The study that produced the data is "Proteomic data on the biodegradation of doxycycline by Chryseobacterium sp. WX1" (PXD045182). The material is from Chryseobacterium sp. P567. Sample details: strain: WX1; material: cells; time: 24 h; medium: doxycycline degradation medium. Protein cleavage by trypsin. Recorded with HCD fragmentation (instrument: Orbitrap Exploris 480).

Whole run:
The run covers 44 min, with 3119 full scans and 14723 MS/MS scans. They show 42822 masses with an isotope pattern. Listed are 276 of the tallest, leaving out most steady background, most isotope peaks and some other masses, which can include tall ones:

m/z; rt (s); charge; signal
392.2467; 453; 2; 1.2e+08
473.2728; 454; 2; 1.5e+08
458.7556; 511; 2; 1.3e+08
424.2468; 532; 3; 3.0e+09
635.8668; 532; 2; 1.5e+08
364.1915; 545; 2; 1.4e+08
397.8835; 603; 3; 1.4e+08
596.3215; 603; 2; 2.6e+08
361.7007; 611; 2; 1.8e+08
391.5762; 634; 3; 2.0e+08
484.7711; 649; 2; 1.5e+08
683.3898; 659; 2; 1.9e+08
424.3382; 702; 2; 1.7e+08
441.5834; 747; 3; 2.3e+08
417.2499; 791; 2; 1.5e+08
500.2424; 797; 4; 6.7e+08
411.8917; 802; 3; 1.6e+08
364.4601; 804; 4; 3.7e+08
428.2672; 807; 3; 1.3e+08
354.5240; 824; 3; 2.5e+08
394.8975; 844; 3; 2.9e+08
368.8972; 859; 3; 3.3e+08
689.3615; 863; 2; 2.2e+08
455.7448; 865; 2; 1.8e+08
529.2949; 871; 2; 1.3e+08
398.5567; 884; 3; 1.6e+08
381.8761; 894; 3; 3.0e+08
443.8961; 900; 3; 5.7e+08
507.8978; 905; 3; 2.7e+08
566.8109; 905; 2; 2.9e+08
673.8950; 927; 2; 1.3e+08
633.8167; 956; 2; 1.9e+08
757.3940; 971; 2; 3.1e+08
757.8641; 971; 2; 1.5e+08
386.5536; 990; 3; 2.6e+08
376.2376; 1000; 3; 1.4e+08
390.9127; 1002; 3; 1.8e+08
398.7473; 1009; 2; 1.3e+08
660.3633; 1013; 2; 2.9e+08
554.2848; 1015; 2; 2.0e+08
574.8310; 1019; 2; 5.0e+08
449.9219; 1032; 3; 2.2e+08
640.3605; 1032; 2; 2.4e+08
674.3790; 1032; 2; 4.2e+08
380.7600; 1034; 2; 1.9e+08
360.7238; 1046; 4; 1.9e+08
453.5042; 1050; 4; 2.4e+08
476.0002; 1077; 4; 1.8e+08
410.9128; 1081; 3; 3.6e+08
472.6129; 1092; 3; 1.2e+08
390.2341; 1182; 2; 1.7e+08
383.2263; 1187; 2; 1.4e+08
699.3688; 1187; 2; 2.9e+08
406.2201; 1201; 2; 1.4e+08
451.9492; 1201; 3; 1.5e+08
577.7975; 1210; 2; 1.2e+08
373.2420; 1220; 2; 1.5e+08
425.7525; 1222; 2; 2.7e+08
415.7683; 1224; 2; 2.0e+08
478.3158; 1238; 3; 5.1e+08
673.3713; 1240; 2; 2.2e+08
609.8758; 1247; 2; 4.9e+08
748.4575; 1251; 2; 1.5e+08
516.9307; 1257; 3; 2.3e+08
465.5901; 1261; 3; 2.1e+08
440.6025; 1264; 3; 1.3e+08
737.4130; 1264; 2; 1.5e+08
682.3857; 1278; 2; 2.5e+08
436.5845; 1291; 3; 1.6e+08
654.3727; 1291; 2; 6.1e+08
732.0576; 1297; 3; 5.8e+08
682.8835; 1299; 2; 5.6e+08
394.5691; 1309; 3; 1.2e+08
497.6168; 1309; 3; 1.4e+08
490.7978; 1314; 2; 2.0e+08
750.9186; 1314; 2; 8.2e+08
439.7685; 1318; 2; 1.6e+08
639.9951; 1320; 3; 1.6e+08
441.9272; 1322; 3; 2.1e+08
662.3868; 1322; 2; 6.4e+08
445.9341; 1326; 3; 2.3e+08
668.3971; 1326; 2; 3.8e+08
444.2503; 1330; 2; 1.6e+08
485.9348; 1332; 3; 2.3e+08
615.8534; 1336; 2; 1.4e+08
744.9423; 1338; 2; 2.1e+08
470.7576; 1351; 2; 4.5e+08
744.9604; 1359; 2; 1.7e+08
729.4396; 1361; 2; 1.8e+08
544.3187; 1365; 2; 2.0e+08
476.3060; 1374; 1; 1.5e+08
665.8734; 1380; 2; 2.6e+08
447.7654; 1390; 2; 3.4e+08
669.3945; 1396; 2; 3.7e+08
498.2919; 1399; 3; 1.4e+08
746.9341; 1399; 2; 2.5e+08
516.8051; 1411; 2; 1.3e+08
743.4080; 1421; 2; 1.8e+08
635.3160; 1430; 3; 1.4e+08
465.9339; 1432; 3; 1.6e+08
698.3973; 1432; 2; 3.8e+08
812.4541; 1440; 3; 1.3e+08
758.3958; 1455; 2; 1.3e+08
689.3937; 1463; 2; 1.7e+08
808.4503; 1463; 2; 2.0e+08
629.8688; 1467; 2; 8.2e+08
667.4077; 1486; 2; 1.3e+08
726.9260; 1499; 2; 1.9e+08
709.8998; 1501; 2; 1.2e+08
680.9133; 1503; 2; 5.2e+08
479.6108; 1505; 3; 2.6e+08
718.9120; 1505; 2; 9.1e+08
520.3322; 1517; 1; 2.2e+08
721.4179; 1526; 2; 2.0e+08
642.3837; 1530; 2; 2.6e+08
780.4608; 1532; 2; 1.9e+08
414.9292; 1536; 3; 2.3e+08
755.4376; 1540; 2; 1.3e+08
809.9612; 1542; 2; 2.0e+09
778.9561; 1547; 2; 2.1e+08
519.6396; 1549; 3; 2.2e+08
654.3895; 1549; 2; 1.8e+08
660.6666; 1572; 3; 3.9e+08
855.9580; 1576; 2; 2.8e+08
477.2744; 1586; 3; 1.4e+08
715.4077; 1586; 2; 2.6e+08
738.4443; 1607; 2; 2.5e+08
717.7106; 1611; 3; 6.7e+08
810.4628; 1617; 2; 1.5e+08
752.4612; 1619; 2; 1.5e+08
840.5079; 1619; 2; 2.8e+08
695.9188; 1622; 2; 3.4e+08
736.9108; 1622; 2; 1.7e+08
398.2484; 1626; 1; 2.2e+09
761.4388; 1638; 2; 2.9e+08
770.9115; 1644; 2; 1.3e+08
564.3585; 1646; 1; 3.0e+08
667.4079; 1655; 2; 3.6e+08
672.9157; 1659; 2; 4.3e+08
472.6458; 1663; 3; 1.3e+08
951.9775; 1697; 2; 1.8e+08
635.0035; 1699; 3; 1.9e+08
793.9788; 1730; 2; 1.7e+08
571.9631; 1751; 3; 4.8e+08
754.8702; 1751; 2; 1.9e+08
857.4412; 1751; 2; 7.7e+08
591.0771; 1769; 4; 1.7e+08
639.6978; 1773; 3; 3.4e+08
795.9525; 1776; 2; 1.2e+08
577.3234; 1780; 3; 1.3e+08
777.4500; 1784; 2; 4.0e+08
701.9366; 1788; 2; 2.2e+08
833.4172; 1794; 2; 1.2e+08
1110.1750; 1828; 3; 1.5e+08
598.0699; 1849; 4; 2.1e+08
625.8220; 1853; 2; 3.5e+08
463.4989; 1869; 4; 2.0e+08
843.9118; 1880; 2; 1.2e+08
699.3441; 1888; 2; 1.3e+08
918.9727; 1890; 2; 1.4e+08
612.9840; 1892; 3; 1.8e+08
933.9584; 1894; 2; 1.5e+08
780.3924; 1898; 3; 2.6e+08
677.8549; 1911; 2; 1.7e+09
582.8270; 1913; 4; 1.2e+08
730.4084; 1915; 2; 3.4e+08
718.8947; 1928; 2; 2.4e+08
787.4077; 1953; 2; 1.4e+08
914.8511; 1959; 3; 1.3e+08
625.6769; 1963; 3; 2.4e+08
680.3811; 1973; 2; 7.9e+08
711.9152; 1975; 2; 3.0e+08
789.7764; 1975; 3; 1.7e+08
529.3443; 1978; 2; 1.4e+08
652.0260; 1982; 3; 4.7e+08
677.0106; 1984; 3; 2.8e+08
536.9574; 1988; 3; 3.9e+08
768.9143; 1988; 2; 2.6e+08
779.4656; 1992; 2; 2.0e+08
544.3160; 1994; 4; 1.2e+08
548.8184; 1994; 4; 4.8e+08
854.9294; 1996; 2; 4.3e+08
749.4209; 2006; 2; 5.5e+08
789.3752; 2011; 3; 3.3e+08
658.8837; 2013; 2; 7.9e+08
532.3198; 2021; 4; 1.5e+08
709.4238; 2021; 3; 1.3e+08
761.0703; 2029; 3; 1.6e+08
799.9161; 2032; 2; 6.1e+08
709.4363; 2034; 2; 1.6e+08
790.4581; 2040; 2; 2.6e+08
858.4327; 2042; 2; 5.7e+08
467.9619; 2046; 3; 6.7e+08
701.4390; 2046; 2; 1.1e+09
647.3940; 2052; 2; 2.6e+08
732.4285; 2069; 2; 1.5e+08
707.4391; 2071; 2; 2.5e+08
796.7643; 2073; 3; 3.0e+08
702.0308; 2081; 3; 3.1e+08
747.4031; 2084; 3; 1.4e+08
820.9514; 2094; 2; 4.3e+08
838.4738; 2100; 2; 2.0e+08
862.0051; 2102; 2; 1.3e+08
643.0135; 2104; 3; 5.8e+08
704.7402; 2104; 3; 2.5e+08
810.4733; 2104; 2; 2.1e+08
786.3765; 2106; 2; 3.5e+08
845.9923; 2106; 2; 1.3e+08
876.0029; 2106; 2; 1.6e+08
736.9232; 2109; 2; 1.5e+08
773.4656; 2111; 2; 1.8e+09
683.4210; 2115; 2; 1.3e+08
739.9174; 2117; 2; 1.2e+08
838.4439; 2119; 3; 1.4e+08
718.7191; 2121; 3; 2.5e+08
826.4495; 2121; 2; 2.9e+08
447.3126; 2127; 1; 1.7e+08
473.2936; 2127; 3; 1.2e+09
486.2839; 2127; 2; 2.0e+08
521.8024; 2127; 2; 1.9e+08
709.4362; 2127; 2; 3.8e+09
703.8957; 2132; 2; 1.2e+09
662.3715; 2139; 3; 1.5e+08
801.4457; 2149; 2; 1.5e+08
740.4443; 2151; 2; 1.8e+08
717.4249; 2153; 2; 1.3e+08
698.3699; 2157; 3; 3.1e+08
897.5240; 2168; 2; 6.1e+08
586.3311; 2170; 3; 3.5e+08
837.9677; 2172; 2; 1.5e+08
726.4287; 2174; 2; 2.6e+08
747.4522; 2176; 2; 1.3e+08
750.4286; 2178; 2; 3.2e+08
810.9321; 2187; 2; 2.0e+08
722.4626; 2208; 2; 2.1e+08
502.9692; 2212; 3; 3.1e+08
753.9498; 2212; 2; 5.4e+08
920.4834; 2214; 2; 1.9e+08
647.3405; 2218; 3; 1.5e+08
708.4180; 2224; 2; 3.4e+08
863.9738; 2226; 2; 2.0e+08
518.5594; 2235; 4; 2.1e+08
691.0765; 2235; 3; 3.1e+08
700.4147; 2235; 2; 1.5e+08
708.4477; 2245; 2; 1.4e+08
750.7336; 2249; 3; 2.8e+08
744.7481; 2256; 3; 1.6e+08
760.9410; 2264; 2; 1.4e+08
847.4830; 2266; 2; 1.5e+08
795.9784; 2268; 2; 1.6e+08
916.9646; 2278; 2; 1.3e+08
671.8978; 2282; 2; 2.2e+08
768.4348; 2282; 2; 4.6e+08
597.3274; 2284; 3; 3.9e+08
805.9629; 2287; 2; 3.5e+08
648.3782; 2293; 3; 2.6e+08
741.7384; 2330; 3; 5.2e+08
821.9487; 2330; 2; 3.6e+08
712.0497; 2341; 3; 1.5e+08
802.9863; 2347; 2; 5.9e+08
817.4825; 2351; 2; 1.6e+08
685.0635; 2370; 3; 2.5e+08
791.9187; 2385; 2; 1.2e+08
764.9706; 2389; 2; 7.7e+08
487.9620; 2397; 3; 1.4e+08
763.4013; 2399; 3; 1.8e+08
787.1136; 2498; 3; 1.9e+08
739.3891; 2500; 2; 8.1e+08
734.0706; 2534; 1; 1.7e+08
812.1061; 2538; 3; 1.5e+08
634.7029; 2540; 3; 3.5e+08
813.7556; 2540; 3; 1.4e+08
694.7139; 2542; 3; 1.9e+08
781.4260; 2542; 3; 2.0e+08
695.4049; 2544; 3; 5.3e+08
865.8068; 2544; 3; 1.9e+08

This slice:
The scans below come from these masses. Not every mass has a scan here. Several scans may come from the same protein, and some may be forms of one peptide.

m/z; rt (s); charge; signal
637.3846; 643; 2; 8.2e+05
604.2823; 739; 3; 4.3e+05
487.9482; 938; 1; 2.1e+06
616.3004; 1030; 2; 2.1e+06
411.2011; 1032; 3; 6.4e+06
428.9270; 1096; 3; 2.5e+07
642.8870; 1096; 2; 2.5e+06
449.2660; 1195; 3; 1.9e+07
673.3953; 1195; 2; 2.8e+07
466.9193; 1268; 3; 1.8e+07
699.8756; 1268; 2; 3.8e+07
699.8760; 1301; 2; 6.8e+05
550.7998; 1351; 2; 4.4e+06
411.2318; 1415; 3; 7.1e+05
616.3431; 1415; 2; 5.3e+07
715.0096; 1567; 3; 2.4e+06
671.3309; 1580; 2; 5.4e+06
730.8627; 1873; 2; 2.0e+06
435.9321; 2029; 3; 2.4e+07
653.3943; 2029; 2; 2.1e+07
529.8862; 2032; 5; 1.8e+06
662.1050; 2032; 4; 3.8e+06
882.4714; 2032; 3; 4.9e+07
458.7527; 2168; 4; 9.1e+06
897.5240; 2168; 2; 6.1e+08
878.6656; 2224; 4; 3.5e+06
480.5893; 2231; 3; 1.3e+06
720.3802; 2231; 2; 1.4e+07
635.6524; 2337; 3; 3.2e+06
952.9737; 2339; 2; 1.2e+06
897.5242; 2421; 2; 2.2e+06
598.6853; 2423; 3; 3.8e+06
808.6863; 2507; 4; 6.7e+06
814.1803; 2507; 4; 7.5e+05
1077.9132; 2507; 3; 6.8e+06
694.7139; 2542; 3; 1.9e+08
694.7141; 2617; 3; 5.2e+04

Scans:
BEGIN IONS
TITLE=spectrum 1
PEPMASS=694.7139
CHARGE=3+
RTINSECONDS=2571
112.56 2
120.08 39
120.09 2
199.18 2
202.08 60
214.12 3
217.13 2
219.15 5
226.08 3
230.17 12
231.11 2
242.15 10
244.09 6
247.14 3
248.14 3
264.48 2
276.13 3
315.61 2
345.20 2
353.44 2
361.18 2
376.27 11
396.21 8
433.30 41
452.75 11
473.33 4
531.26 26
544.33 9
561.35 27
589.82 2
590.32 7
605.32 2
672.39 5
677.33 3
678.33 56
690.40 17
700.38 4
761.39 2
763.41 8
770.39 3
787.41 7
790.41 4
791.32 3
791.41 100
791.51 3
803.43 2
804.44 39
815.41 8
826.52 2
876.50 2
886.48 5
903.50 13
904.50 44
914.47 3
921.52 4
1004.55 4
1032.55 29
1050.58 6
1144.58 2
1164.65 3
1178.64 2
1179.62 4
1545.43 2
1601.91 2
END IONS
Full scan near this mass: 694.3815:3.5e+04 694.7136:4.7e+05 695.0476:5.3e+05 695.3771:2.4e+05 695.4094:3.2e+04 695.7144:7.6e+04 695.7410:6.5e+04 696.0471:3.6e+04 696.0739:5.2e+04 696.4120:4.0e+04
Rank 1: [TMT6plex]-DADFLLQFVNEQGK[TMT6plex] - 0.99
Source protein: Small ribosomal subunit protein bS18 (rpsR, A0A1Z3W0Y0, Chryseobacterium indologenes)
Assignments:
376.27,y1+
433.30,y2+
561.35,y3+
690.40,y4+
804.44,y5+
903.50,y6+
1050.58,y7+
1178.64,y8+
589.82,y8++
345.20,b1+
531.26,b3+
678.33,b4+
791.41,b5+
904.50,b6+
1032.55,b7+
1179.62,b8+
544.33,y3-NH3+
672.39,y4-H2O+
787.41,y5-NH3+
886.48,b6-H2O+
763.41,a5+
876.50,a6+
214.12,int. VN
219.15,int. FV-CO
226.08,int. NE-H2O
242.15,int. LQ
244.09,int. NE
247.14,int. FV
248.14,int. QF-CO
276.13,int. QF
361.18,int. FVN
120.08,imm F
230.17,cleaved tag

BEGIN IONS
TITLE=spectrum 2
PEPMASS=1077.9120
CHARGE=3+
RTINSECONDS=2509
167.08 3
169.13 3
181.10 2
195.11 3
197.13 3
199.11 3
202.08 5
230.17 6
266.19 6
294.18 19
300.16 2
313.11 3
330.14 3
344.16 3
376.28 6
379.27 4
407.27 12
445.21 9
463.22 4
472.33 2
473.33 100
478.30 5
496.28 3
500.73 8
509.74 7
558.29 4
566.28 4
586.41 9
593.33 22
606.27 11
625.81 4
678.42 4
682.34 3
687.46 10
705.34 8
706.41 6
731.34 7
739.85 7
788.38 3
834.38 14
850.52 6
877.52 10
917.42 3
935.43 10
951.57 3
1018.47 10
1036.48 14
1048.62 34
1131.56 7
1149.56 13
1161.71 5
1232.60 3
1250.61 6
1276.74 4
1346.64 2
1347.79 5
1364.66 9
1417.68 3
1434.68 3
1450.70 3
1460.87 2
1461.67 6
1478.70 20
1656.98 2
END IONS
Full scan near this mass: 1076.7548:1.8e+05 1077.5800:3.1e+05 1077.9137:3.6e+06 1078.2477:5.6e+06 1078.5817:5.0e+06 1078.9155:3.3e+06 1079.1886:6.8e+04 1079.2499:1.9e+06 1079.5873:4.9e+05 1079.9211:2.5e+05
Rank 1: [TMT6plex]-TC[Carbamidomethyl]DVETTITNNPPVIADLPTYTIPK[TMT6plex] - 0.99
Source protein: T9SS type A sorting domain-containing protein (EU348_02115, A0A411DI31, Chryseobacterium indologenes)
Assignments:
376.28,y1+
473.33,y2+
586.41,y3+
687.46,y4+
850.52,y5+
951.57,y6+
1048.62,y7+
1161.71,y8+
1276.74,y9+
1656.98,y13+
877.52,y14++
606.27,b3+
705.34,b4+
834.38,b5+
935.43,b6+
1036.48,b7+
1149.56,b8+
1250.61,b9+
1364.66,b10+
1478.70,b11+
917.42,b6-H2O+
1018.47,b7-H2O+
1131.56,b8-H2O+
1232.60,b9-H2O+
1346.64,b10-H2O+
1461.67,b11-NH3+
1450.70,a11+
169.13,int. PV-CO
181.10,int. PT-H2O
195.11,int. PP
197.13,int. PV
199.11,int. PT
294.18,int. PPV
300.16,int. IAD
330.14,int. TNN
407.27,int. PPVI
463.22,int. PTYT
478.30,int. PPVIA
496.28,int. PVIAD
593.33,int. PPVIAD
230.17,cleaved tag

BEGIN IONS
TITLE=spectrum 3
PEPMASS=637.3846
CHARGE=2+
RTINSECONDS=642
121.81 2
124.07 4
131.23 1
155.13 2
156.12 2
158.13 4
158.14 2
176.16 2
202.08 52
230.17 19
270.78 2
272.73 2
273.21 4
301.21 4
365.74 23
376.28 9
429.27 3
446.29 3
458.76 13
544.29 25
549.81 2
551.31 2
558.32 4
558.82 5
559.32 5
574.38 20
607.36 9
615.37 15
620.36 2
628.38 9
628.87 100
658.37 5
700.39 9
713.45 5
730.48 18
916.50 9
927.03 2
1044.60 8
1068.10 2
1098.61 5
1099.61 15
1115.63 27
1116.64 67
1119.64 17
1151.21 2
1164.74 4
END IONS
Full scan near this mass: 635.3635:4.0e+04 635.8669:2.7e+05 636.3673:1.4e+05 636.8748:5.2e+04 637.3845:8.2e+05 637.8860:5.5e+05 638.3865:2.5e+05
Rank 1: [TMT6plex]-AQDRPTK[TMT6plex] - 0.45; anything else - 0.55
Source protein: DUF4421 domain-containing protein (EU348_14185, A0A411DPH8, Chryseobacterium indologenes), if the peptide is right
Assignments:
376.28,y1+
574.38,y3+
730.48,y4+
365.74,y4++
301.21,b1+
429.27,b2+
544.29,b3+
700.39,b4+
713.45,y4-NH3+
273.21,a1+
628.38,parent-H2O++
628.87,parent-NH3++
230.17,cleaved tag

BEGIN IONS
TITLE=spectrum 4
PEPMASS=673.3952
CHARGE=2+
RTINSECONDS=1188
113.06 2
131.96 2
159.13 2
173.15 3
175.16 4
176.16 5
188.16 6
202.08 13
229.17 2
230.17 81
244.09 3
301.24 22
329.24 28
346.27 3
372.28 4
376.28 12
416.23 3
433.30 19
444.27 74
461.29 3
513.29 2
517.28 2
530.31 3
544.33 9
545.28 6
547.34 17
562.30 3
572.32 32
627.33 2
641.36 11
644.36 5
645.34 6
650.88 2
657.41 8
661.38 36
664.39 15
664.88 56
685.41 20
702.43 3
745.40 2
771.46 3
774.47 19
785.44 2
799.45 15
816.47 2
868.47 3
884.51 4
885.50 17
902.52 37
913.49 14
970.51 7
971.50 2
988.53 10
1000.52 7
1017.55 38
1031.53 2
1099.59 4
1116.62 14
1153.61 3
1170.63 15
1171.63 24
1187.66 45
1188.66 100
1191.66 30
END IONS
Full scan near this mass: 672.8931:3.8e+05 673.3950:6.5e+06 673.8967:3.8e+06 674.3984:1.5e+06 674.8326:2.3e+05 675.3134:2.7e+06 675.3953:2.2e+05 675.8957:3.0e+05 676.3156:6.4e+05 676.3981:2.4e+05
Rank 1: [TMT6plex]-VDQLNNGK[TMT6plex] - 0.99
Source protein: Nucleotide sugar dehydrogenase (EU348_05100, A0A411DJQ3, Chryseobacterium indologenes)
Assignments:
376.28,y1+
433.30,y2+
547.34,y3+
661.38,y4+
774.47,y5+
902.52,y6+
1017.55,y7+
329.24,b1+
444.27,b2+
572.32,b3+
685.41,b4+
799.45,b5+
913.49,b6+
970.51,b7+
530.31,y3-NH3+
644.36,y4-NH3+
885.50,y6-NH3+
1000.52,y7-NH3+
301.24,a1+
544.33,a3+
657.41,a4+
771.46,a5+
664.39,parent-H2O++
664.88,parent-NH3++
244.09,int. DQ
230.17,cleaved tag

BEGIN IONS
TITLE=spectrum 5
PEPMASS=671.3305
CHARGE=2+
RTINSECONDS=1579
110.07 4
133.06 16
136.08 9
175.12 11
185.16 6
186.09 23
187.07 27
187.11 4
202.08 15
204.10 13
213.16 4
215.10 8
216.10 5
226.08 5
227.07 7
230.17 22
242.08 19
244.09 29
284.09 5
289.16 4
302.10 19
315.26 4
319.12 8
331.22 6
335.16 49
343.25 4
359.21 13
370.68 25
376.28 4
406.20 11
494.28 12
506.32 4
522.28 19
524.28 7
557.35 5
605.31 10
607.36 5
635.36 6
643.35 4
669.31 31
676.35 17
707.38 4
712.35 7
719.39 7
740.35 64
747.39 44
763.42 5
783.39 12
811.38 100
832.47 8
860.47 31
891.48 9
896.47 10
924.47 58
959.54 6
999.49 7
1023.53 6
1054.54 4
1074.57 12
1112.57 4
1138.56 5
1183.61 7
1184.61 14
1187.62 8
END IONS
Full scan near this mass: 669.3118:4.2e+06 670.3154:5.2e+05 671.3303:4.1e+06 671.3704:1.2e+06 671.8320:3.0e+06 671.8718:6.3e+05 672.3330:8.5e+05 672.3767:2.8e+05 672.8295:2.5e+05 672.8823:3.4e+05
Rank 1: [TMT6plex]-EYM[Oxidation]AALVDQG - 0.98
Source protein: Succinate dehydrogenase/fumarate reductase iron-sulfur subunit (EU348_02090, A0A411DIA9, Chryseobacterium indologenes)
Assignments:
204.10,y2+
319.12,y3+
359.21,b1+
522.28,b2+
669.31,b3+
740.35,b4+
811.38,b5+
924.47,b6+
1023.53,b7+
1138.56,b8+
186.09,y2-H2O+
187.07,y2-NH3+
302.10,y3-NH3+
605.31,b3-CH4SO+
676.35,b4-CH4SO+
747.39,b5-CH4SO+
860.47,b6-CH4SO+
959.54,b7-CH4SO+
1074.57,b8-CH4SO+
331.22,a1+
494.28,a2+
712.35,a4+
783.39,a5+
896.47,a6+
185.16,int. LV-CO
187.11,int. VD-CO
213.16,int. LV
215.10,int. VD
216.10,int. DQ-CO
244.09,int. DQ
136.08,imm Y
230.17,cleaved tag

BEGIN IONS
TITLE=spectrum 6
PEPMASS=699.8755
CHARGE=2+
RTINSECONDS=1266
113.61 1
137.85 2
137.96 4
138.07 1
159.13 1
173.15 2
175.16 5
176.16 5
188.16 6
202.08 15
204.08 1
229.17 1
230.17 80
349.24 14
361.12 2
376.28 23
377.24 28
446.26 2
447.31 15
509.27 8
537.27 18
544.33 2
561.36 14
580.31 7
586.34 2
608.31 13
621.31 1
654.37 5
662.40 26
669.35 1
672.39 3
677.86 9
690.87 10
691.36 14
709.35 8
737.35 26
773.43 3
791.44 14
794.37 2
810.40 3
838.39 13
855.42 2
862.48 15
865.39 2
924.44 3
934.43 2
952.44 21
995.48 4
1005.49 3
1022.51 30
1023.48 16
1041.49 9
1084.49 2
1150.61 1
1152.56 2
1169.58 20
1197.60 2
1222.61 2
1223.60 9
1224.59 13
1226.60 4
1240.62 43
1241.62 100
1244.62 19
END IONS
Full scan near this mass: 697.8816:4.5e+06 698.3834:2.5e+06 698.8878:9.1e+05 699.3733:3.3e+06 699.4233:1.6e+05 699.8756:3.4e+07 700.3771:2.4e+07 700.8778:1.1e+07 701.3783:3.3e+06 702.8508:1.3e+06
Rank 1: [TMT6plex]-FC[Carbamidomethyl]AETNAK[TMT6plex] - 0.99
Source protein: UPF0246 protein EU348_10470 (yaaA, A0A411DML3, Chryseobacterium indologenes)
Assignments:
376.28,y1+
447.31,y2+
561.36,y3+
662.40,y4+
791.44,y5+
862.48,y6+
1022.51,y7+
377.24,b1+
537.27,b2+
608.31,b3+
737.35,b4+
838.39,b5+
952.44,b6+
1023.48,b7+
544.33,y3-NH3+
773.43,y5-H2O+
1005.49,y7-NH3+
934.43,b6-H2O+
349.24,a1+
509.27,a2+
580.31,a3+
709.35,a4+
810.40,a5+
924.44,a6+
995.48,a7+
690.87,parent-H2O++
691.36,parent-NH3++
361.12,int. C[Carbamidomethyl]AE
230.17,cleaved tag

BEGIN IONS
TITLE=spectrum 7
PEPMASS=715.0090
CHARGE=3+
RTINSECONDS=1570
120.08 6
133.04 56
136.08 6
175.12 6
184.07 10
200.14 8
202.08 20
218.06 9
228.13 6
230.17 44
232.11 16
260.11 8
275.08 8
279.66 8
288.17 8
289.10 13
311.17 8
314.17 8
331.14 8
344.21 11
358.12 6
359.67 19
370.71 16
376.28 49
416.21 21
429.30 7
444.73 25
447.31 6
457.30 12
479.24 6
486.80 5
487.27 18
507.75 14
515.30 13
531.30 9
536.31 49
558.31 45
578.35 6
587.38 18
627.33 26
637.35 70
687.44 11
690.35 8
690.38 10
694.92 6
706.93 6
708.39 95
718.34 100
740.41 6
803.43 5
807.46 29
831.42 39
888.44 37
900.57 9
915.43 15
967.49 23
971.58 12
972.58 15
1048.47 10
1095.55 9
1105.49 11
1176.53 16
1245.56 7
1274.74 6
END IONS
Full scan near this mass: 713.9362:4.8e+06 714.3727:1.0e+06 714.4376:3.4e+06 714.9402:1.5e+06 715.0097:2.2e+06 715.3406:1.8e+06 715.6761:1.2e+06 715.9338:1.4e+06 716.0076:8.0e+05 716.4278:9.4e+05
Rank 1: [TMT6plex]-DAAAC[Carbamidomethyl]IGC[Carbamidomethyl]GAC[Carbamidomethyl]VATC[Carbamidomethyl]K[TMT6plex] - 0.99
Source protein: Succinate dehydrogenase/fumarate reductase iron-sulfur subunit (EU348_02090, A0A411DIA9, Chryseobacterium indologenes)
Assignments:
376.28,y1+
536.31,y2+
637.35,y3+
708.39,y4+
807.46,y5+
967.49,y6+
1095.55,y8+
487.27,b3+
558.31,b4+
718.34,b5+
831.42,b6+
888.44,b7+
1048.47,b8+
1105.49,b9+
1176.53,b10+
690.38,y4-H2O+
690.35,a5+
803.43,a6+
218.06,int. GC[Carbamidomethyl]
232.11,int. C[Carbamidomethyl]V-CO
260.11,int. C[Carbamidomethyl]V
275.08,int. GC[Carbamidomethyl]G
289.10,int. C[Carbamidomethyl]GA
331.14,int. C[Carbamidomethyl]IG
133.04,imm C(cam)
230.17,cleaved tag

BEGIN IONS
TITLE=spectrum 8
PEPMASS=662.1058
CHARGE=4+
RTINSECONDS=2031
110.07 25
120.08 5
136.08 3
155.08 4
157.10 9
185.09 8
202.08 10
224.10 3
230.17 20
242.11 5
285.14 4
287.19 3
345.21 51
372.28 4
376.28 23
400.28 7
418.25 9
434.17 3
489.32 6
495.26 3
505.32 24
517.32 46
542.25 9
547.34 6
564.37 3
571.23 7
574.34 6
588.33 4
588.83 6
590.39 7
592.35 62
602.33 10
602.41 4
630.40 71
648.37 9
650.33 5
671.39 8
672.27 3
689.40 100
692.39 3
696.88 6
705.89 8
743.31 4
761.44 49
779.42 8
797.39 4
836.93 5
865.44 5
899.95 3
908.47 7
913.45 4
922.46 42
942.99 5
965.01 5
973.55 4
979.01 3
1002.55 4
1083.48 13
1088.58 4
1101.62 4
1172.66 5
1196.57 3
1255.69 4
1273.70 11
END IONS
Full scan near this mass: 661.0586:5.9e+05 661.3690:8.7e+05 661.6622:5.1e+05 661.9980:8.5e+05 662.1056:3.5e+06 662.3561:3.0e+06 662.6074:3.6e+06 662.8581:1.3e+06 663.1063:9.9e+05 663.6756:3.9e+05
Rank 1: [TMT6plex]-STVIMPGSVATHFN[Deamidated]GNIPSEK[TMT6plex] - 0.99
Source protein: SDR family oxidoreductase (EU348_02605, A0A411DIK6, Chryseobacterium indologenes)
Assignments:
376.28,y1+
505.32,y2+
592.35,y3+
689.40,y4+
345.21,y4++
973.55,y7+
1088.58,y8+
942.99,y16++
418.25,b2+
517.32,b3+
630.40,b4+
761.44,b5+
1002.55,b8+
1101.62,b9+
1172.66,b10+
1273.70,b11+
705.89,b12++
779.42,b13++
836.93,b14++
865.44,b15++
922.46,b16++
979.01,b17++
574.34,y3-H2O+
671.39,y4-H2O+
1255.69,b11-H2O+
696.88,b12-H2O++
913.45,b16-H2O++
489.32,a3+
602.41,a4+
155.08,int. PG
157.10,int. PS-CO
185.09,int. PS
224.10,int. PGS-H2O
242.11,int. PGS
285.14,int. HF
434.17,int. FN[Deamidated]GN
110.07,imm H
120.08,imm F
230.17,cleaved tag

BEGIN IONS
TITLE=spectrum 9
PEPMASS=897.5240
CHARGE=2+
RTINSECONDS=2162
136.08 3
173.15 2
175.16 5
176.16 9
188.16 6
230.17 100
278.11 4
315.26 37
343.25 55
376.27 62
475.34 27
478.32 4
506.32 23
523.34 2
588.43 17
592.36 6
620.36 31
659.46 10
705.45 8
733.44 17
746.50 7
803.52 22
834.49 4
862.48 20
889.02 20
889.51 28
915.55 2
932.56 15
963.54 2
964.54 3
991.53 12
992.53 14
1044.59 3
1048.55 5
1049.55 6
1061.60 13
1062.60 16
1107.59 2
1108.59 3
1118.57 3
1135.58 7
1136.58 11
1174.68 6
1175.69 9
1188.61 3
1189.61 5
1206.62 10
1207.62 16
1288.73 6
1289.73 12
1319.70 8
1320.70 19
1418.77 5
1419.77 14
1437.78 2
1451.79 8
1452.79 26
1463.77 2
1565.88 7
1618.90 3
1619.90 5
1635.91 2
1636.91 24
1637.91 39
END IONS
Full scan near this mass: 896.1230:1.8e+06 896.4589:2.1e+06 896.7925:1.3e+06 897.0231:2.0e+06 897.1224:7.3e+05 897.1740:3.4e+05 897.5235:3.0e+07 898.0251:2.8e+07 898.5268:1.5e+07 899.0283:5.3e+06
Rank 1: [TMT6plex]-IYNLEEGSALVK[TMT6plex] - 0.99
Source protein: Large ribosomal subunit protein uL1 (rplA, A0A1Z3W5K2, Chryseobacterium indologenes)
Assignments:
376.27,y1+
475.34,y2+
588.43,y3+
659.46,y4+
746.50,y5+
803.52,y6+
932.56,y7+
1061.60,y8+
1174.68,y9+
1288.73,y10+
1451.79,y11+
343.25,b1+
506.32,b2+
620.36,b3+
733.44,b4+
862.48,b5+
991.53,b6+
1048.55,b7+
1135.58,b8+
1206.62,b9+
1319.70,b10+
1418.77,b11+
1188.61,b9-H2O+
315.26,a1+
478.32,a2+
592.36,a3+
705.45,a4+
834.49,a5+
963.54,a6+
1107.59,a8+
278.11,int. YN
136.08,imm Y
230.17,cleaved tag
992.53,b6+ M+1
1049.55,b7+ M+1
1062.60,y8+ M+1
1108.59,a8+ M+1

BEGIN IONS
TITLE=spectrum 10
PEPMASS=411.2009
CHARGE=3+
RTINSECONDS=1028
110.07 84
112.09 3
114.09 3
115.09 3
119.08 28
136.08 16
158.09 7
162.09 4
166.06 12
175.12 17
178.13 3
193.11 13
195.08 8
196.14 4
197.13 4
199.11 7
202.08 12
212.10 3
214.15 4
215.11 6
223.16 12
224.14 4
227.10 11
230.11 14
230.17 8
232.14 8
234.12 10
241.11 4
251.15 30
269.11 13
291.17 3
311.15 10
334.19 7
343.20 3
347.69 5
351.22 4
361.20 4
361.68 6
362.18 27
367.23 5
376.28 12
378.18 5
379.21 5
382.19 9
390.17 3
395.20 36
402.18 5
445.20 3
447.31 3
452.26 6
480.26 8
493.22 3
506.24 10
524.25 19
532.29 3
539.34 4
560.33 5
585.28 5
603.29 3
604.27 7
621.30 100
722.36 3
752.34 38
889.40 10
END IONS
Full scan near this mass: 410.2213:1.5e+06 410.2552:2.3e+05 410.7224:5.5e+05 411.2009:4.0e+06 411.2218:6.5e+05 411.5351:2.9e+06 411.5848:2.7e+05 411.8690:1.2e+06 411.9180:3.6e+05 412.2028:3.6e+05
Rank 1: TQLHMPEYGR - 0.99
Source protein: DUF4290 domain-containing protein (EU348_05755, A0A411DK45, Chryseobacterium indologenes)
Assignments:
175.12,y1+
232.14,y2+
395.20,y3+
524.25,y4+
621.30,y5+
311.15,y5++
752.34,y6+
889.40,y7+
445.20,y7++
230.11,b2+
343.20,b3+
480.26,b4+
158.09,y1-NH3+
215.11,y2-NH3+
378.18,y3-NH3+
506.24,y4-H2O+
603.29,y5-H2O+
604.27,y5-NH3+
212.10,b2-H2O+
452.26,a4+
199.11,int. PE-CO
223.16,int. LH-CO
227.10,int. PE
241.11,int. HM-CO
251.15,int. LH
269.11,int. HM
379.21,int. QLH
382.19,int. LHM
390.17,int. PEY
110.07,imm H
112.09,imm R-NH3
136.08,imm Y

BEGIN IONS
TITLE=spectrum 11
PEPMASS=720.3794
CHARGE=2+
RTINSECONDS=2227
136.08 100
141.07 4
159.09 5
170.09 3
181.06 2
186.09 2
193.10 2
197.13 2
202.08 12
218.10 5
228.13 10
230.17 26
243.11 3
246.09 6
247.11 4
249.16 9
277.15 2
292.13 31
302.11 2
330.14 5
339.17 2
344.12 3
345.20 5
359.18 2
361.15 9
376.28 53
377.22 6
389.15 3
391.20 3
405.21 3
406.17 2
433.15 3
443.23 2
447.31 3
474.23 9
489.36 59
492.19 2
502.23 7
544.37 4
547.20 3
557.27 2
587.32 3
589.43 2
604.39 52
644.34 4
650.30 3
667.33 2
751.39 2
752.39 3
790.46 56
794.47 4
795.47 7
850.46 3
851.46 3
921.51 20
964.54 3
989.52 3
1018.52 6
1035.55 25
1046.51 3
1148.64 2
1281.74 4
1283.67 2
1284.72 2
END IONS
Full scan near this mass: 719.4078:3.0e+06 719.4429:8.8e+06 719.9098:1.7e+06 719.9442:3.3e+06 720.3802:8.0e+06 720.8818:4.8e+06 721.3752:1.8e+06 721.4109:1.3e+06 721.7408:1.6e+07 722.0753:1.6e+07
Rank 1: AGYINMWDIK[TMT6plex] - 0.99
Source protein: DUF4421 domain-containing protein (EU348_14185, A0A411DPH8, Chryseobacterium indologenes)
Assignments:
376.28,y1+
489.36,y2+
604.39,y3+
790.46,y4+
921.51,y5+
1035.55,y6+
1148.64,y7+
292.13,b3+
405.21,b4+
650.30,b6+
1018.52,y6-NH3+
502.23,b5-NH3+
377.22,a4+
218.10,int. NM-CO
228.13,int. IN
246.09,int. NM
249.16,int. YI-CO
277.15,int. YI
302.11,int. WD
359.18,int. INM
391.20,int. YIN
433.15,int. MWD
547.20,int. NMWD
136.08,imm Y
159.09,imm W
230.17,cleaved tag

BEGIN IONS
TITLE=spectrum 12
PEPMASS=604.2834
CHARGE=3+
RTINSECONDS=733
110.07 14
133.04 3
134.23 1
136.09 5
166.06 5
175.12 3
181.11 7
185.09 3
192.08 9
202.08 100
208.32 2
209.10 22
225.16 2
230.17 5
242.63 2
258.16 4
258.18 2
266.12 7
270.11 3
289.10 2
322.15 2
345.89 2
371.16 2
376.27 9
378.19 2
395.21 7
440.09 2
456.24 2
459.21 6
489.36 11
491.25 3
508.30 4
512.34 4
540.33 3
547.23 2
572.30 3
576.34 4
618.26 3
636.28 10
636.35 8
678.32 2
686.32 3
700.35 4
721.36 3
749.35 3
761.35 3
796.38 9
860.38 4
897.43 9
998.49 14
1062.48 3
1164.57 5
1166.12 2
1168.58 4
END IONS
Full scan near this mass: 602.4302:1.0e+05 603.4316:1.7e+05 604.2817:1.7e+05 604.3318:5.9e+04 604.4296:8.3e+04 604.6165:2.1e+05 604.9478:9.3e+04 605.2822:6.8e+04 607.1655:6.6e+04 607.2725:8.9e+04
Rank 1: AHGPDTGITTC[Carbamidomethyl]QLHM[Oxidation]R - 0.99
Source protein: Succinate dehydrogenase/fumarate reductase iron-sulfur subunit (EU348_02090, A0A411DIA9, Chryseobacterium indologenes)
Assignments:
175.12,y1+
322.15,y2+
459.21,y3+
572.30,y4+
700.35,y5+
860.38,y6+
1062.48,y8+
209.10,b2+
266.12,b3+
636.28,b7+
749.35,b8+
258.16,y2-CH4SO+
395.21,y3-CH4SO+
508.30,y4-CH4SO+
636.35,y5-CH4SO+
796.38,y6-CH4SO+
897.43,y7-CH4SO+
998.49,y8-CH4SO+
1168.58,y10-CH4SO+
618.26,b7-H2O+
181.11,a2+
721.36,a8+
270.11,int. GPD
371.16,int. GPDT
110.07,imm H
133.04,imm C(cam)

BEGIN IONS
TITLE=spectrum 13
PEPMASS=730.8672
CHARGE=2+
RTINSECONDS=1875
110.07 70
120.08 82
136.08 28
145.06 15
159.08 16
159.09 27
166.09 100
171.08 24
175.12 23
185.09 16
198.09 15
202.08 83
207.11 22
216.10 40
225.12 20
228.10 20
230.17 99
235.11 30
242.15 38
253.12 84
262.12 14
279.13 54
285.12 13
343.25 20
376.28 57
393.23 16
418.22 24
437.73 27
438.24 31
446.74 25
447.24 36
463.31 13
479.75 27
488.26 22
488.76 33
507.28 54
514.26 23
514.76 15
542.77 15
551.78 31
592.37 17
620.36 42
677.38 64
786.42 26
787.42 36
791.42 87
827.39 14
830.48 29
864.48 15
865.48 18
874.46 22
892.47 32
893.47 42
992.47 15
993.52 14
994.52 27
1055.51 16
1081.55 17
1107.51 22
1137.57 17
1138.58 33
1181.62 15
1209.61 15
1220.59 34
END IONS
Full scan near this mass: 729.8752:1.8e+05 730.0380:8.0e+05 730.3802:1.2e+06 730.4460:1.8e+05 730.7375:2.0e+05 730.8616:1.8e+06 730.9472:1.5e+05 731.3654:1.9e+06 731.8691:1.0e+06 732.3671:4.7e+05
Rank 1: [TMT6plex]-YNLGNTTSGASF - 0.99
Source protein: T9SS type A sorting domain-containing protein (EU348_02115, A0A411DI31, Chryseobacterium indologenes)
Assignments:
166.09,y1+
253.12,y2+
393.23,b1+
507.28,b2+
620.36,b3+
677.38,b4+
791.42,b5+
892.47,b6+
993.52,b7+
1137.57,b9+
235.11,y2-H2O+
874.46,b6-H2O+
592.37,a3+
864.48,a6+
198.09,int. SGA-H2O
216.10,int. SGA
120.08,imm F
136.08,imm Y
230.17,cleaved tag

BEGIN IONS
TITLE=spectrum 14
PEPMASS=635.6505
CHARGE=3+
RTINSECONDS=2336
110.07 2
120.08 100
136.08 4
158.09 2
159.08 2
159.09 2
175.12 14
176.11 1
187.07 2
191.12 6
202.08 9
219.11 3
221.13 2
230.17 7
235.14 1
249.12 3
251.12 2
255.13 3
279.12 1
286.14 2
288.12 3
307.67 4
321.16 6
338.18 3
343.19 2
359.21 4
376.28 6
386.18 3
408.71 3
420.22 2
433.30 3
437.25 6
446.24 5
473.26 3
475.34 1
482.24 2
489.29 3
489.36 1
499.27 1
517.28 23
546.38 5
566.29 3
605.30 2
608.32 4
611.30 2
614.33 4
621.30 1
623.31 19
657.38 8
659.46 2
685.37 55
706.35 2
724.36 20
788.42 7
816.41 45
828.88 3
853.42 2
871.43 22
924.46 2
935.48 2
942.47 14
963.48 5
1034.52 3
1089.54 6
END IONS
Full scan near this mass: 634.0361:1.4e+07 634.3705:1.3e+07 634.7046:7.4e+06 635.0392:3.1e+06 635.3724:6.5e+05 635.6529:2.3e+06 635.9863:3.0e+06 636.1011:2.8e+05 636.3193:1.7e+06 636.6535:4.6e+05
Rank 1: [TMT6plex]-ESAPAMFAFTGEVYR - 0.99
Source protein: UPF0246 protein EU348_10470 (yaaA, A0A411DML3, Chryseobacterium indologenes)
Assignments:
175.12,y1+
338.18,y2+
437.25,y3+
566.29,y4+
623.31,y5+
724.36,y6+
871.43,y7+
942.47,y8+
1089.54,y9+
359.21,b1+
446.24,b2+
517.28,b3+
614.33,b4+
685.37,b5+
816.41,b6+
963.48,b7+
1034.52,b8+
158.09,y1-NH3+
321.16,y2-NH3+
420.22,y3-NH3+
605.30,y5-H2O+
706.35,y6-H2O+
853.42,y7-H2O+
924.46,y8-H2O+
499.27,b3-H2O+
489.29,a3+
657.38,a5+
788.42,a6+
935.48,a7+
159.08,int. SA
187.07,int. GE
191.12,int. FA-CO
219.11,int. FA
221.13,int. FT-CO
249.12,int. FT
251.12,int. MF-CO
279.12,int. MF
286.14,int. GEV
288.12,int. TGE
120.08,imm F
136.08,imm Y
230.17,cleaved tag

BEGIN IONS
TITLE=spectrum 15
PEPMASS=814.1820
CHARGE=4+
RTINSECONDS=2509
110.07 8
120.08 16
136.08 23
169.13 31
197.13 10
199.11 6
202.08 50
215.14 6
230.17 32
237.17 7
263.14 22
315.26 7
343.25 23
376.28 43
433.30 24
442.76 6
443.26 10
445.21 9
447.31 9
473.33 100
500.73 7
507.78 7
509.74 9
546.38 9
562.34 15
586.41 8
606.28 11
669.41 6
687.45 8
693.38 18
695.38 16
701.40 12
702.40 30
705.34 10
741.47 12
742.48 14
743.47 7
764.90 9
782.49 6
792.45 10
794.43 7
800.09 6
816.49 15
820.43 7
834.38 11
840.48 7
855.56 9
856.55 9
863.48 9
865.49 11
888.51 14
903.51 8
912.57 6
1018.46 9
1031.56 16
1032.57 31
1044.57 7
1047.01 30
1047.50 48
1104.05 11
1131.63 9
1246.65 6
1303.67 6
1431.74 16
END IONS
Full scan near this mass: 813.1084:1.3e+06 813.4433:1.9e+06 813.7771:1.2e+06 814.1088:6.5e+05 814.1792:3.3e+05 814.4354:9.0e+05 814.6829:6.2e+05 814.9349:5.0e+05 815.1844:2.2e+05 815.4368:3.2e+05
Rank 1: [TMT6plex]-TC[Carbamidomethyl]DVETTITNNPPVIADLPTYTIPK[TMT6plex] plus a sodium ion in place of a proton (+21.982 Da), site not determined - 0.40; anything else - 0.60
Source protein: T9SS type A sorting domain-containing protein (EU348_02115, A0A411DI31, Chryseobacterium indologenes), if the peptide is right
Assignments:
376.28,y1+
473.33,y2+
237.17,y2++
586.41,y3+
687.45,y4+
888.51,y14++
606.28,b3+
705.34,b4+
834.38,b5+
1044.57,y17-NH3++
1018.46,b7-H2O+
136.08,imm Y
230.17,cleaved tag

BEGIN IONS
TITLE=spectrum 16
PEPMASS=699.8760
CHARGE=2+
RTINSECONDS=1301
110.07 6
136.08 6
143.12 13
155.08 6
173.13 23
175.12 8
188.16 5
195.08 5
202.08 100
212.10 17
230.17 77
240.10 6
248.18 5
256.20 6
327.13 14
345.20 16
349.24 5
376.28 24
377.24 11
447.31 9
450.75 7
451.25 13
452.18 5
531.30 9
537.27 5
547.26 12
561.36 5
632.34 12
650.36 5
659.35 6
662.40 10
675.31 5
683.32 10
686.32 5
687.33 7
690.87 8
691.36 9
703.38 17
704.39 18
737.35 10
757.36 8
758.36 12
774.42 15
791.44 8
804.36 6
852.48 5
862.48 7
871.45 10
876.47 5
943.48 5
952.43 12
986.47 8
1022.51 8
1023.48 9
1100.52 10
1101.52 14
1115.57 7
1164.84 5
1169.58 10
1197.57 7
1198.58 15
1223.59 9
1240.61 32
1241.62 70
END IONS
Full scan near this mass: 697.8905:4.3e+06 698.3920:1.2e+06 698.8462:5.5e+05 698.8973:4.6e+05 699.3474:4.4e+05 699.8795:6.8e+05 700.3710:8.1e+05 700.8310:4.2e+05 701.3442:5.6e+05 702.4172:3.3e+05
Same precursor as scan 6. Recurring here: scan 6's b7+, y1+, y2+, y3+, y4+, y5+, y6+ and y7+.
Rank 1: [TMT6plex]-FC[Carbamidomethyl]AETNAK[TMT6plex] - 0.99
Source protein: UPF0246 protein EU348_10470 (yaaA, A0A411DML3, Chryseobacterium indologenes)
Assignments:
376.28,y1+
447.31,y2+
561.36,y3+
662.40,y4+
791.44,y5+
862.48,y6+
1022.51,y7+
377.24,b1+
537.27,b2+
737.35,b4+
952.43,b6+
1023.48,b7+
774.42,y5-NH3+
349.24,a1+
690.87,parent-H2O++
691.36,parent-NH3++
230.17,cleaved tag

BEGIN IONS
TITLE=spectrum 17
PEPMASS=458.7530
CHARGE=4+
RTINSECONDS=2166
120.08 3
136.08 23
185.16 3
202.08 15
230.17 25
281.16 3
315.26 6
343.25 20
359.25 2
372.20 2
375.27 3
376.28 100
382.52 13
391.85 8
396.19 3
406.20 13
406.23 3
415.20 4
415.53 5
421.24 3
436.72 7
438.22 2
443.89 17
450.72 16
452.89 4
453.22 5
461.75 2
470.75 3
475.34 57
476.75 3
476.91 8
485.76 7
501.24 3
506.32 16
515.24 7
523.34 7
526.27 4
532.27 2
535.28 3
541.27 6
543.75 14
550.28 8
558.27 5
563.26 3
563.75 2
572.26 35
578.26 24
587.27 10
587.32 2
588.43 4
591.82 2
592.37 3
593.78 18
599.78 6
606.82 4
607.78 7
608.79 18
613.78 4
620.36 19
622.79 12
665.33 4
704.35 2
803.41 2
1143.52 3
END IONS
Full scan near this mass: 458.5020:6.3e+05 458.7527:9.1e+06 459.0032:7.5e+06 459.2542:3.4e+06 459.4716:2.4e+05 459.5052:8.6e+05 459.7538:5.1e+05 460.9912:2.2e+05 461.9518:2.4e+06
Rank 1: no reliable match

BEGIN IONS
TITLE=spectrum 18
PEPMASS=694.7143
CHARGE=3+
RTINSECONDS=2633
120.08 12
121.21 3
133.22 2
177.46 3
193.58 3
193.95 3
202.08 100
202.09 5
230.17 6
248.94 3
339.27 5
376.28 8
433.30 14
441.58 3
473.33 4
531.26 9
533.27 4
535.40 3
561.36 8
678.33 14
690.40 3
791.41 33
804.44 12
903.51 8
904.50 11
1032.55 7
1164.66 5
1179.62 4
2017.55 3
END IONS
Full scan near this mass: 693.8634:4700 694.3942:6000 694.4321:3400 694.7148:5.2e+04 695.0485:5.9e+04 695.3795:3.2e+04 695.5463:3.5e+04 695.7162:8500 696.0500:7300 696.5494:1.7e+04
Same precursor as scan 1. Shared peaks include scan 1's b7+, b8+, y1+, y2+, y3+, y4+, y5+ and y6+.
Rank 1: [TMT6plex]-DADFLLQFVNEQGK[TMT6plex] - 0.99
Source protein: Small ribosomal subunit protein bS18 (rpsR, A0A1Z3W0Y0, Chryseobacterium indologenes)
Assignments:
376.28,y1+
433.30,y2+
561.36,y3+
690.40,y4+
804.44,y5+
903.51,y6+
531.26,b3+
678.33,b4+
791.41,b5+
904.50,b6+
1032.55,b7+
1179.62,b8+
120.08,imm F
230.17,cleaved tag

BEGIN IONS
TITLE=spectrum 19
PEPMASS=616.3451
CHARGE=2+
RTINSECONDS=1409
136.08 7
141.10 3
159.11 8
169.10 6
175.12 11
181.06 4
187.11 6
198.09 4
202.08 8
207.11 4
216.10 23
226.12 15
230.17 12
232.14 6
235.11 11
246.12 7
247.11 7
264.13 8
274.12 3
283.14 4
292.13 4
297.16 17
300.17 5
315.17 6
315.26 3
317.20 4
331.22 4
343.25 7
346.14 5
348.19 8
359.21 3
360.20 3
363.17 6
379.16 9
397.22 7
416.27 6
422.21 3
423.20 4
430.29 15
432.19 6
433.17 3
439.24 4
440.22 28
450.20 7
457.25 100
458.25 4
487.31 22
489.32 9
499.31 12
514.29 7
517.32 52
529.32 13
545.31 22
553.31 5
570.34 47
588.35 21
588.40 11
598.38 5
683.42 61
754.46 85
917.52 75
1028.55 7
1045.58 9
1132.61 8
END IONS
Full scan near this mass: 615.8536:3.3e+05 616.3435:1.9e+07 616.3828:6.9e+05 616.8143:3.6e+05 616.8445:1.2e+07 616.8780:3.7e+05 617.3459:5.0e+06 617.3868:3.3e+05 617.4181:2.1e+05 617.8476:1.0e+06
Rank 1: VSQYALLPQGR - 0.99
Source protein: Succinate dehydrogenase/fumarate reductase iron-sulfur subunit (EU348_02090, A0A411DIA9, Chryseobacterium indologenes)
Assignments:
175.12,y1+
232.14,y2+
360.20,y3+
457.25,y4+
570.34,y5+
683.42,y6+
754.46,y7+
917.52,y8+
1045.58,y9+
1132.61,y10+
187.11,b2+
315.17,b3+
439.24,y4-H2O+
440.22,y4-NH3+
553.31,y5-NH3+
1028.55,y9-NH3+
169.10,b2-H2O+
297.16,b3-H2O+
159.11,a2+
198.09,int. SQ-H2O
207.11,int. YA-CO
216.10,int. SQ
226.12,int. PQ
235.11,int. YA
264.13,int. QY-CO
283.14,int. PQG
292.13,int. QY
348.19,int. YAL
363.17,int. QYA
379.16,int. SQY
450.20,int. SQYA
136.08,imm Y

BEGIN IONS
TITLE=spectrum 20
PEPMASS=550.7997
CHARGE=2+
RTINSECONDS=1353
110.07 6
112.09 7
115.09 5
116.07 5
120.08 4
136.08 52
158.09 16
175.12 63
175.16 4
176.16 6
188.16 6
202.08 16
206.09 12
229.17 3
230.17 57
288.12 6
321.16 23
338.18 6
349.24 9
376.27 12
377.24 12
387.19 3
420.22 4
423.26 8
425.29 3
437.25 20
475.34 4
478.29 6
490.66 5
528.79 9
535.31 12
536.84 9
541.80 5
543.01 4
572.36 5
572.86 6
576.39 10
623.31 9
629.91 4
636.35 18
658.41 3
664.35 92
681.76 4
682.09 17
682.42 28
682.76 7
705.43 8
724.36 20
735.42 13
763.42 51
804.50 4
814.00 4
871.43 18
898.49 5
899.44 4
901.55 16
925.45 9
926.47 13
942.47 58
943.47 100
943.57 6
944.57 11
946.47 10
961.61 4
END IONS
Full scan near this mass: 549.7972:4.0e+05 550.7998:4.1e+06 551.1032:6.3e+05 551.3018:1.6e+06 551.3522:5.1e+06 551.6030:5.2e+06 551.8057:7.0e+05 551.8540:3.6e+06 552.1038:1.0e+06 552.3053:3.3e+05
Relative to scan 14, the neutral mass is about 804.34 Da lighter. Recurring here: that scan's y1+, y2+, y3+, y5+ and y6+.
Rank 1: [TMT6plex]-FTGEVYR - 0.99
Source protein: UPF0246 protein EU348_10470 (yaaA, A0A411DML3, Chryseobacterium indologenes)
Assignments:
175.12,y1+
338.18,y2+
437.25,y3+
623.31,y5+
724.36,y6+
377.24,b1+
478.29,b2+
535.31,b3+
664.35,b4+
763.42,b5+
926.47,b6+
158.09,y1-NH3+
321.16,y2-NH3+
420.22,y3-NH3+
349.24,a1+
636.35,a4+
735.42,a5+
898.49,a6+
541.80,parent-H2O++
288.12,int. TGE
387.19,int. TGEV
112.09,imm R-NH3
120.08,imm F
136.08,imm Y
230.17,cleaved tag

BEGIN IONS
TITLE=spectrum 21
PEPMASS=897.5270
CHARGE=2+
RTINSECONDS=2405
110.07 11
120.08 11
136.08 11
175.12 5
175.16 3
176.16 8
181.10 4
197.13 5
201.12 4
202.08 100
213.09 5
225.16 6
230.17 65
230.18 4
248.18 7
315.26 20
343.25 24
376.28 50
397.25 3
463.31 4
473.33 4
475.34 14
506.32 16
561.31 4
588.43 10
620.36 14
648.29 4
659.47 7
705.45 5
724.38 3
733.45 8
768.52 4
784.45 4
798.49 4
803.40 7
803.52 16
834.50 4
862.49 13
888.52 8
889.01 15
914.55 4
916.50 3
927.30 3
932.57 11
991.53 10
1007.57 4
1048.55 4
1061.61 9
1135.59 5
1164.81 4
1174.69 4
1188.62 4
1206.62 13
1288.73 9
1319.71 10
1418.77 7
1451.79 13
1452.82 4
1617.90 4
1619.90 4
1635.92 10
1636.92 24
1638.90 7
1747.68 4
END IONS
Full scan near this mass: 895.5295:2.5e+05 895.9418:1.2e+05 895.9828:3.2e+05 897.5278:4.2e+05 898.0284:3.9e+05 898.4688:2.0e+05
Same precursor as scan 9, but 4 min later. Shared peaks include scan 9's y3+, y4+, y6+, y7+, y8+, y9+, y10+ and y11+.
Rank 1: [TMT6plex]-IYNLEEGSALVK[TMT6plex] - 0.99
Source protein: Large ribosomal subunit protein uL1 (rplA, A0A1Z3W5K2, Chryseobacterium indologenes)
Assignments:
376.28,y1+
475.34,y2+
588.43,y3+
659.47,y4+
803.52,y6+
932.57,y7+
1061.61,y8+
1174.69,y9+
1288.73,y10+
1451.79,y11+
343.25,b1+
506.32,b2+
620.36,b3+
733.45,b4+
862.49,b5+
991.53,b6+
1048.55,b7+
1135.59,b8+
1206.62,b9+
1319.71,b10+
1418.77,b11+
914.55,y7-H2O+
1188.62,b9-H2O+
315.26,a1+
705.45,a4+
888.52,parent-H2O++
889.01,parent-NH3++
136.08,imm Y
230.17,cleaved tag

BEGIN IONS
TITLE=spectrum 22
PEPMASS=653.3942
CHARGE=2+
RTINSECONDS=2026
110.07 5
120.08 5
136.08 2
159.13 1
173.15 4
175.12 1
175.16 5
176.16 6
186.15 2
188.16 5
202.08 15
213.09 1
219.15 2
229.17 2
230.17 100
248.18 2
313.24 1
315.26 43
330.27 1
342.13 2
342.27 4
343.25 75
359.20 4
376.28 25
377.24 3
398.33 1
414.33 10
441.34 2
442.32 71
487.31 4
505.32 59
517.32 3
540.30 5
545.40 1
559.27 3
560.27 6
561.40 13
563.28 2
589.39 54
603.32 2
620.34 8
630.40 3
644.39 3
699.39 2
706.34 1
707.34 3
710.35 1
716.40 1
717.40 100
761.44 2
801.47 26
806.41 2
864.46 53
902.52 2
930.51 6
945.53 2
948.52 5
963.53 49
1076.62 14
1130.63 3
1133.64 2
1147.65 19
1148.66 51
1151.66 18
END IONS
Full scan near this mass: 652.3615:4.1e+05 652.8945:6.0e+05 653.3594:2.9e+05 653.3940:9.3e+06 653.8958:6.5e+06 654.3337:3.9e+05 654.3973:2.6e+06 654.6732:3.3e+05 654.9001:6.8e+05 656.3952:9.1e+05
Rank 1: [TMT6plex]-IVFPDEK[TMT6plex] - 0.99
Source protein: Aspartate 1-decarboxylase (panD, A0A1Z3W426, Chryseobacterium indologenes)
Assignments:
376.28,y1+
505.32,y2+
620.34,y3+
717.40,y4+
359.20,y4++
864.46,y5+
963.53,y6+
343.25,b1+
442.32,b2+
589.39,b3+
801.47,b5+
930.51,b6+
487.31,y2-H2O+
603.32,y3-NH3+
699.39,y4-H2O+
945.53,y6-H2O+
315.26,a1+
414.33,a2+
561.40,a3+
902.52,a6+
644.39,parent-H2O++
213.09,int. PD
342.13,int. PDE
120.08,imm F
230.17,cleaved tag

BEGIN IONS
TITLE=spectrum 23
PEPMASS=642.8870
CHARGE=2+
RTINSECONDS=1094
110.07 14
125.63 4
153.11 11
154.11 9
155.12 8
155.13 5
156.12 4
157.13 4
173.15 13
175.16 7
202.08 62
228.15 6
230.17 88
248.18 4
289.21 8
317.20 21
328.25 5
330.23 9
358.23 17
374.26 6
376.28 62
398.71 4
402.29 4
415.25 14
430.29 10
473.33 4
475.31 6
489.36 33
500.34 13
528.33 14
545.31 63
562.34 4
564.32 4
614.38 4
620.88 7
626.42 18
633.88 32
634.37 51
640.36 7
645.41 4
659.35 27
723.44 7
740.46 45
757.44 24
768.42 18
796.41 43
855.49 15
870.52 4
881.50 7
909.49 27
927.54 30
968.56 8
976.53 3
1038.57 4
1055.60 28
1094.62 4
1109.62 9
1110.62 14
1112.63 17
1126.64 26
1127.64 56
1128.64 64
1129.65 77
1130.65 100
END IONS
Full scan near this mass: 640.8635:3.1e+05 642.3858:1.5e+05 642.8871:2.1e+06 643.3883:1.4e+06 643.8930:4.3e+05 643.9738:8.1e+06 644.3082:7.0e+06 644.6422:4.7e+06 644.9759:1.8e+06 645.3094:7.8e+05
Rank 1: [TMT6plex]-SLDNHLK[TMT6plex] - 0.99
Source protein: 2-iminoacetate synthase ThiH (thiH, A0AAD0Z116, Chryseobacterium indologenes)
Assignments:
376.28,y1+
489.36,y2+
626.42,y3+
740.46,y4+
855.49,y5+
968.56,y6+
317.20,b1+
430.29,b2+
545.31,b3+
659.35,b4+
796.41,b5+
398.71,b5++
909.49,b6+
723.44,y4-NH3+
289.21,a1+
402.29,a2+
768.42,a5+
881.50,a6+
633.88,parent-H2O++
634.37,parent-NH3++
110.07,imm H
230.17,cleaved tag

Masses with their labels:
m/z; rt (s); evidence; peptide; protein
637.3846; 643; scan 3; [TMT6plex]-AQDRPTK[TMT6plex] (only a guess); DUF4421 domain-containing protein (A0A411DPH8), if the peptide is right
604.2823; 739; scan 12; AHGPDTGITTC[Carbamidomethyl]QLHM[Oxidation]R; Succinate dehydrogenase/fumarate reductase iron-sulfur subunit (A0A411DIA9)
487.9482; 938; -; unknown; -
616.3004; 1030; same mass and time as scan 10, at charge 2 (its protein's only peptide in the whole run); TQLHMPEYGR; DUF4290 domain-containing protein (A0A411DK45) (rests on one peptide)
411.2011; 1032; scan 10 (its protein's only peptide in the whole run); TQLHMPEYGR; DUF4290 domain-containing protein (A0A411DK45) (rests on one peptide)
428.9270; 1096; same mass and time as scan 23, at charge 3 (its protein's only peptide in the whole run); [TMT6plex]-SLDNHLK[TMT6plex]; thiH (rests on one peptide)
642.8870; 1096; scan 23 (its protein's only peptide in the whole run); [TMT6plex]-SLDNHLK[TMT6plex]; thiH (rests on one peptide)
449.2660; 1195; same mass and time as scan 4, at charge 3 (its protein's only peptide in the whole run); [TMT6plex]-VDQLNNGK[TMT6plex]; Nucleotide sugar dehydrogenase (A0A411DJQ3) (rests on one peptide)
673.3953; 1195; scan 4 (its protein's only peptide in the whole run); [TMT6plex]-VDQLNNGK[TMT6plex]; Nucleotide sugar dehydrogenase (A0A411DJQ3) (rests on one peptide)
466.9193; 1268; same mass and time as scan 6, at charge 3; [TMT6plex]-FC[Carbamidomethyl]AETNAK[TMT6plex]; yaaA
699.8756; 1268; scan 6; [TMT6plex]-FC[Carbamidomethyl]AETNAK[TMT6plex]; yaaA
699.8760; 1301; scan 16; [TMT6plex]-FC[Carbamidomethyl]AETNAK[TMT6plex]; yaaA
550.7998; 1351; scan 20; [TMT6plex]-FTGEVYR; yaaA
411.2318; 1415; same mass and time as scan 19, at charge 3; VSQYALLPQGR; Succinate dehydrogenase/fumarate reductase iron-sulfur subunit (A0A411DIA9)
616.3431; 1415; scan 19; VSQYALLPQGR; Succinate dehydrogenase/fumarate reductase iron-sulfur subunit (A0A411DIA9)
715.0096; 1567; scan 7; [TMT6plex]-DAAAC[Carbamidomethyl]IGC[Carbamidomethyl]GAC[Carbamidomethyl]VATC[Carbamidomethyl]K[TMT6plex]; Succinate dehydrogenase/fumarate reductase iron-sulfur subunit (A0A411DIA9)
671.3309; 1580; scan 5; [TMT6plex]-EYM[Oxidation]AALVDQG; Succinate dehydrogenase/fumarate reductase iron-sulfur subunit (A0A411DIA9)
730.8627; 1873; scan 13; [TMT6plex]-YNLGNTTSGASF; T9SS type A sorting domain-containing protein (A0A411DI31)
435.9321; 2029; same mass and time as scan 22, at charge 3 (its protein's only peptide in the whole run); [TMT6plex]-IVFPDEK[TMT6plex]; panD (rests on one peptide)
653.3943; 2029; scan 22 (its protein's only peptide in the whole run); [TMT6plex]-IVFPDEK[TMT6plex]; panD (rests on one peptide)
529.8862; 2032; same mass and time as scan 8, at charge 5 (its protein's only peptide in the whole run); [TMT6plex]-STVIMPGSVATHFN[Deamidated]GNIPSEK[TMT6plex]; SDR family oxidoreductase (A0A411DIK6) (rests on one peptide)
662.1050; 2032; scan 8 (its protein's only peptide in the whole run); [TMT6plex]-STVIMPGSVATHFN[Deamidated]GNIPSEK[TMT6plex]; SDR family oxidoreductase (A0A411DIK6) (rests on one peptide)
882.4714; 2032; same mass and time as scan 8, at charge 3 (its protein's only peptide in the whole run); [TMT6plex]-STVIMPGSVATHFN[Deamidated]GNIPSEK[TMT6plex]; SDR family oxidoreductase (A0A411DIK6) (rests on one peptide)
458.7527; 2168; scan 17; unknown; -
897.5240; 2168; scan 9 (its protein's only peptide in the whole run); [TMT6plex]-IYNLEEGSALVK[TMT6plex]; rplA (rests on one peptide)
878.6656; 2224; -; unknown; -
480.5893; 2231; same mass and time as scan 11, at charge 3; AGYINMWDIK[TMT6plex]; DUF4421 domain-containing protein (A0A411DPH8)
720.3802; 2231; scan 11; AGYINMWDIK[TMT6plex]; DUF4421 domain-containing protein (A0A411DPH8)
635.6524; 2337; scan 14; [TMT6plex]-ESAPAMFAFTGEVYR; yaaA
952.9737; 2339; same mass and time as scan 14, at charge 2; [TMT6plex]-ESAPAMFAFTGEVYR; yaaA
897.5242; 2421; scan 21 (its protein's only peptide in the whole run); [TMT6plex]-IYNLEEGSALVK[TMT6plex]; rplA (rests on one peptide)
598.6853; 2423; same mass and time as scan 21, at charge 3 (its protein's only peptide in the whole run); [TMT6plex]-IYNLEEGSALVK[TMT6plex]; rplA (rests on one peptide)
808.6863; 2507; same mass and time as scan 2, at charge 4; [TMT6plex]-TC[Carbamidomethyl]DVETTITNNPPVIADLPTYTIPK[TMT6plex]; T9SS type A sorting domain-containing protein (A0A411DI31)
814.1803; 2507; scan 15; [TMT6plex]-TC[Carbamidomethyl]DVETTITNNPPVIADLPTYTIPK[TMT6plex] plus a sodium ion in place of a proton (+21.982 Da), site not determined (only a guess); T9SS type A sorting domain-containing protein (A0A411DI31), if the peptide is right
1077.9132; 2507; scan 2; [TMT6plex]-TC[Carbamidomethyl]DVETTITNNPPVIADLPTYTIPK[TMT6plex]; T9SS type A sorting domain-containing protein (A0A411DI31)
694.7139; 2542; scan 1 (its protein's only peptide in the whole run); [TMT6plex]-DADFLLQFVNEQGK[TMT6plex]; rpsR (rests on one peptide)
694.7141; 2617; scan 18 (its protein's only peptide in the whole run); [TMT6plex]-DADFLLQFVNEQGK[TMT6plex]; rpsR (rests on one peptide)

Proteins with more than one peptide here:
- Scans 2 and 13: 2 peptides of T9SS type A sorting domain-containing protein (EU348_02115, A0A411DI31, Chryseobacterium indologenes). These scans cover residues 436-460 and 495-506 of its 1011 residues. Scan 15 may belong here too.
- Scans 5, 7, 12 and 19: 4 peptides of Succinate dehydrogenase/fumarate reductase iron-sulfur subunit (EU348_02090, A0A411DIA9, Chryseobacterium indologenes). These scans cover residues 80-95, 162-177, 189-199 and 246-255 of its 255 residues.
- Scans 6, 14, 16 and 20: 3 peptides of UPF0246 protein EU348_10470 (yaaA, A0A411DML3, Chryseobacterium indologenes). These scans cover residues 75-89 and 216-223 of its 252 residues.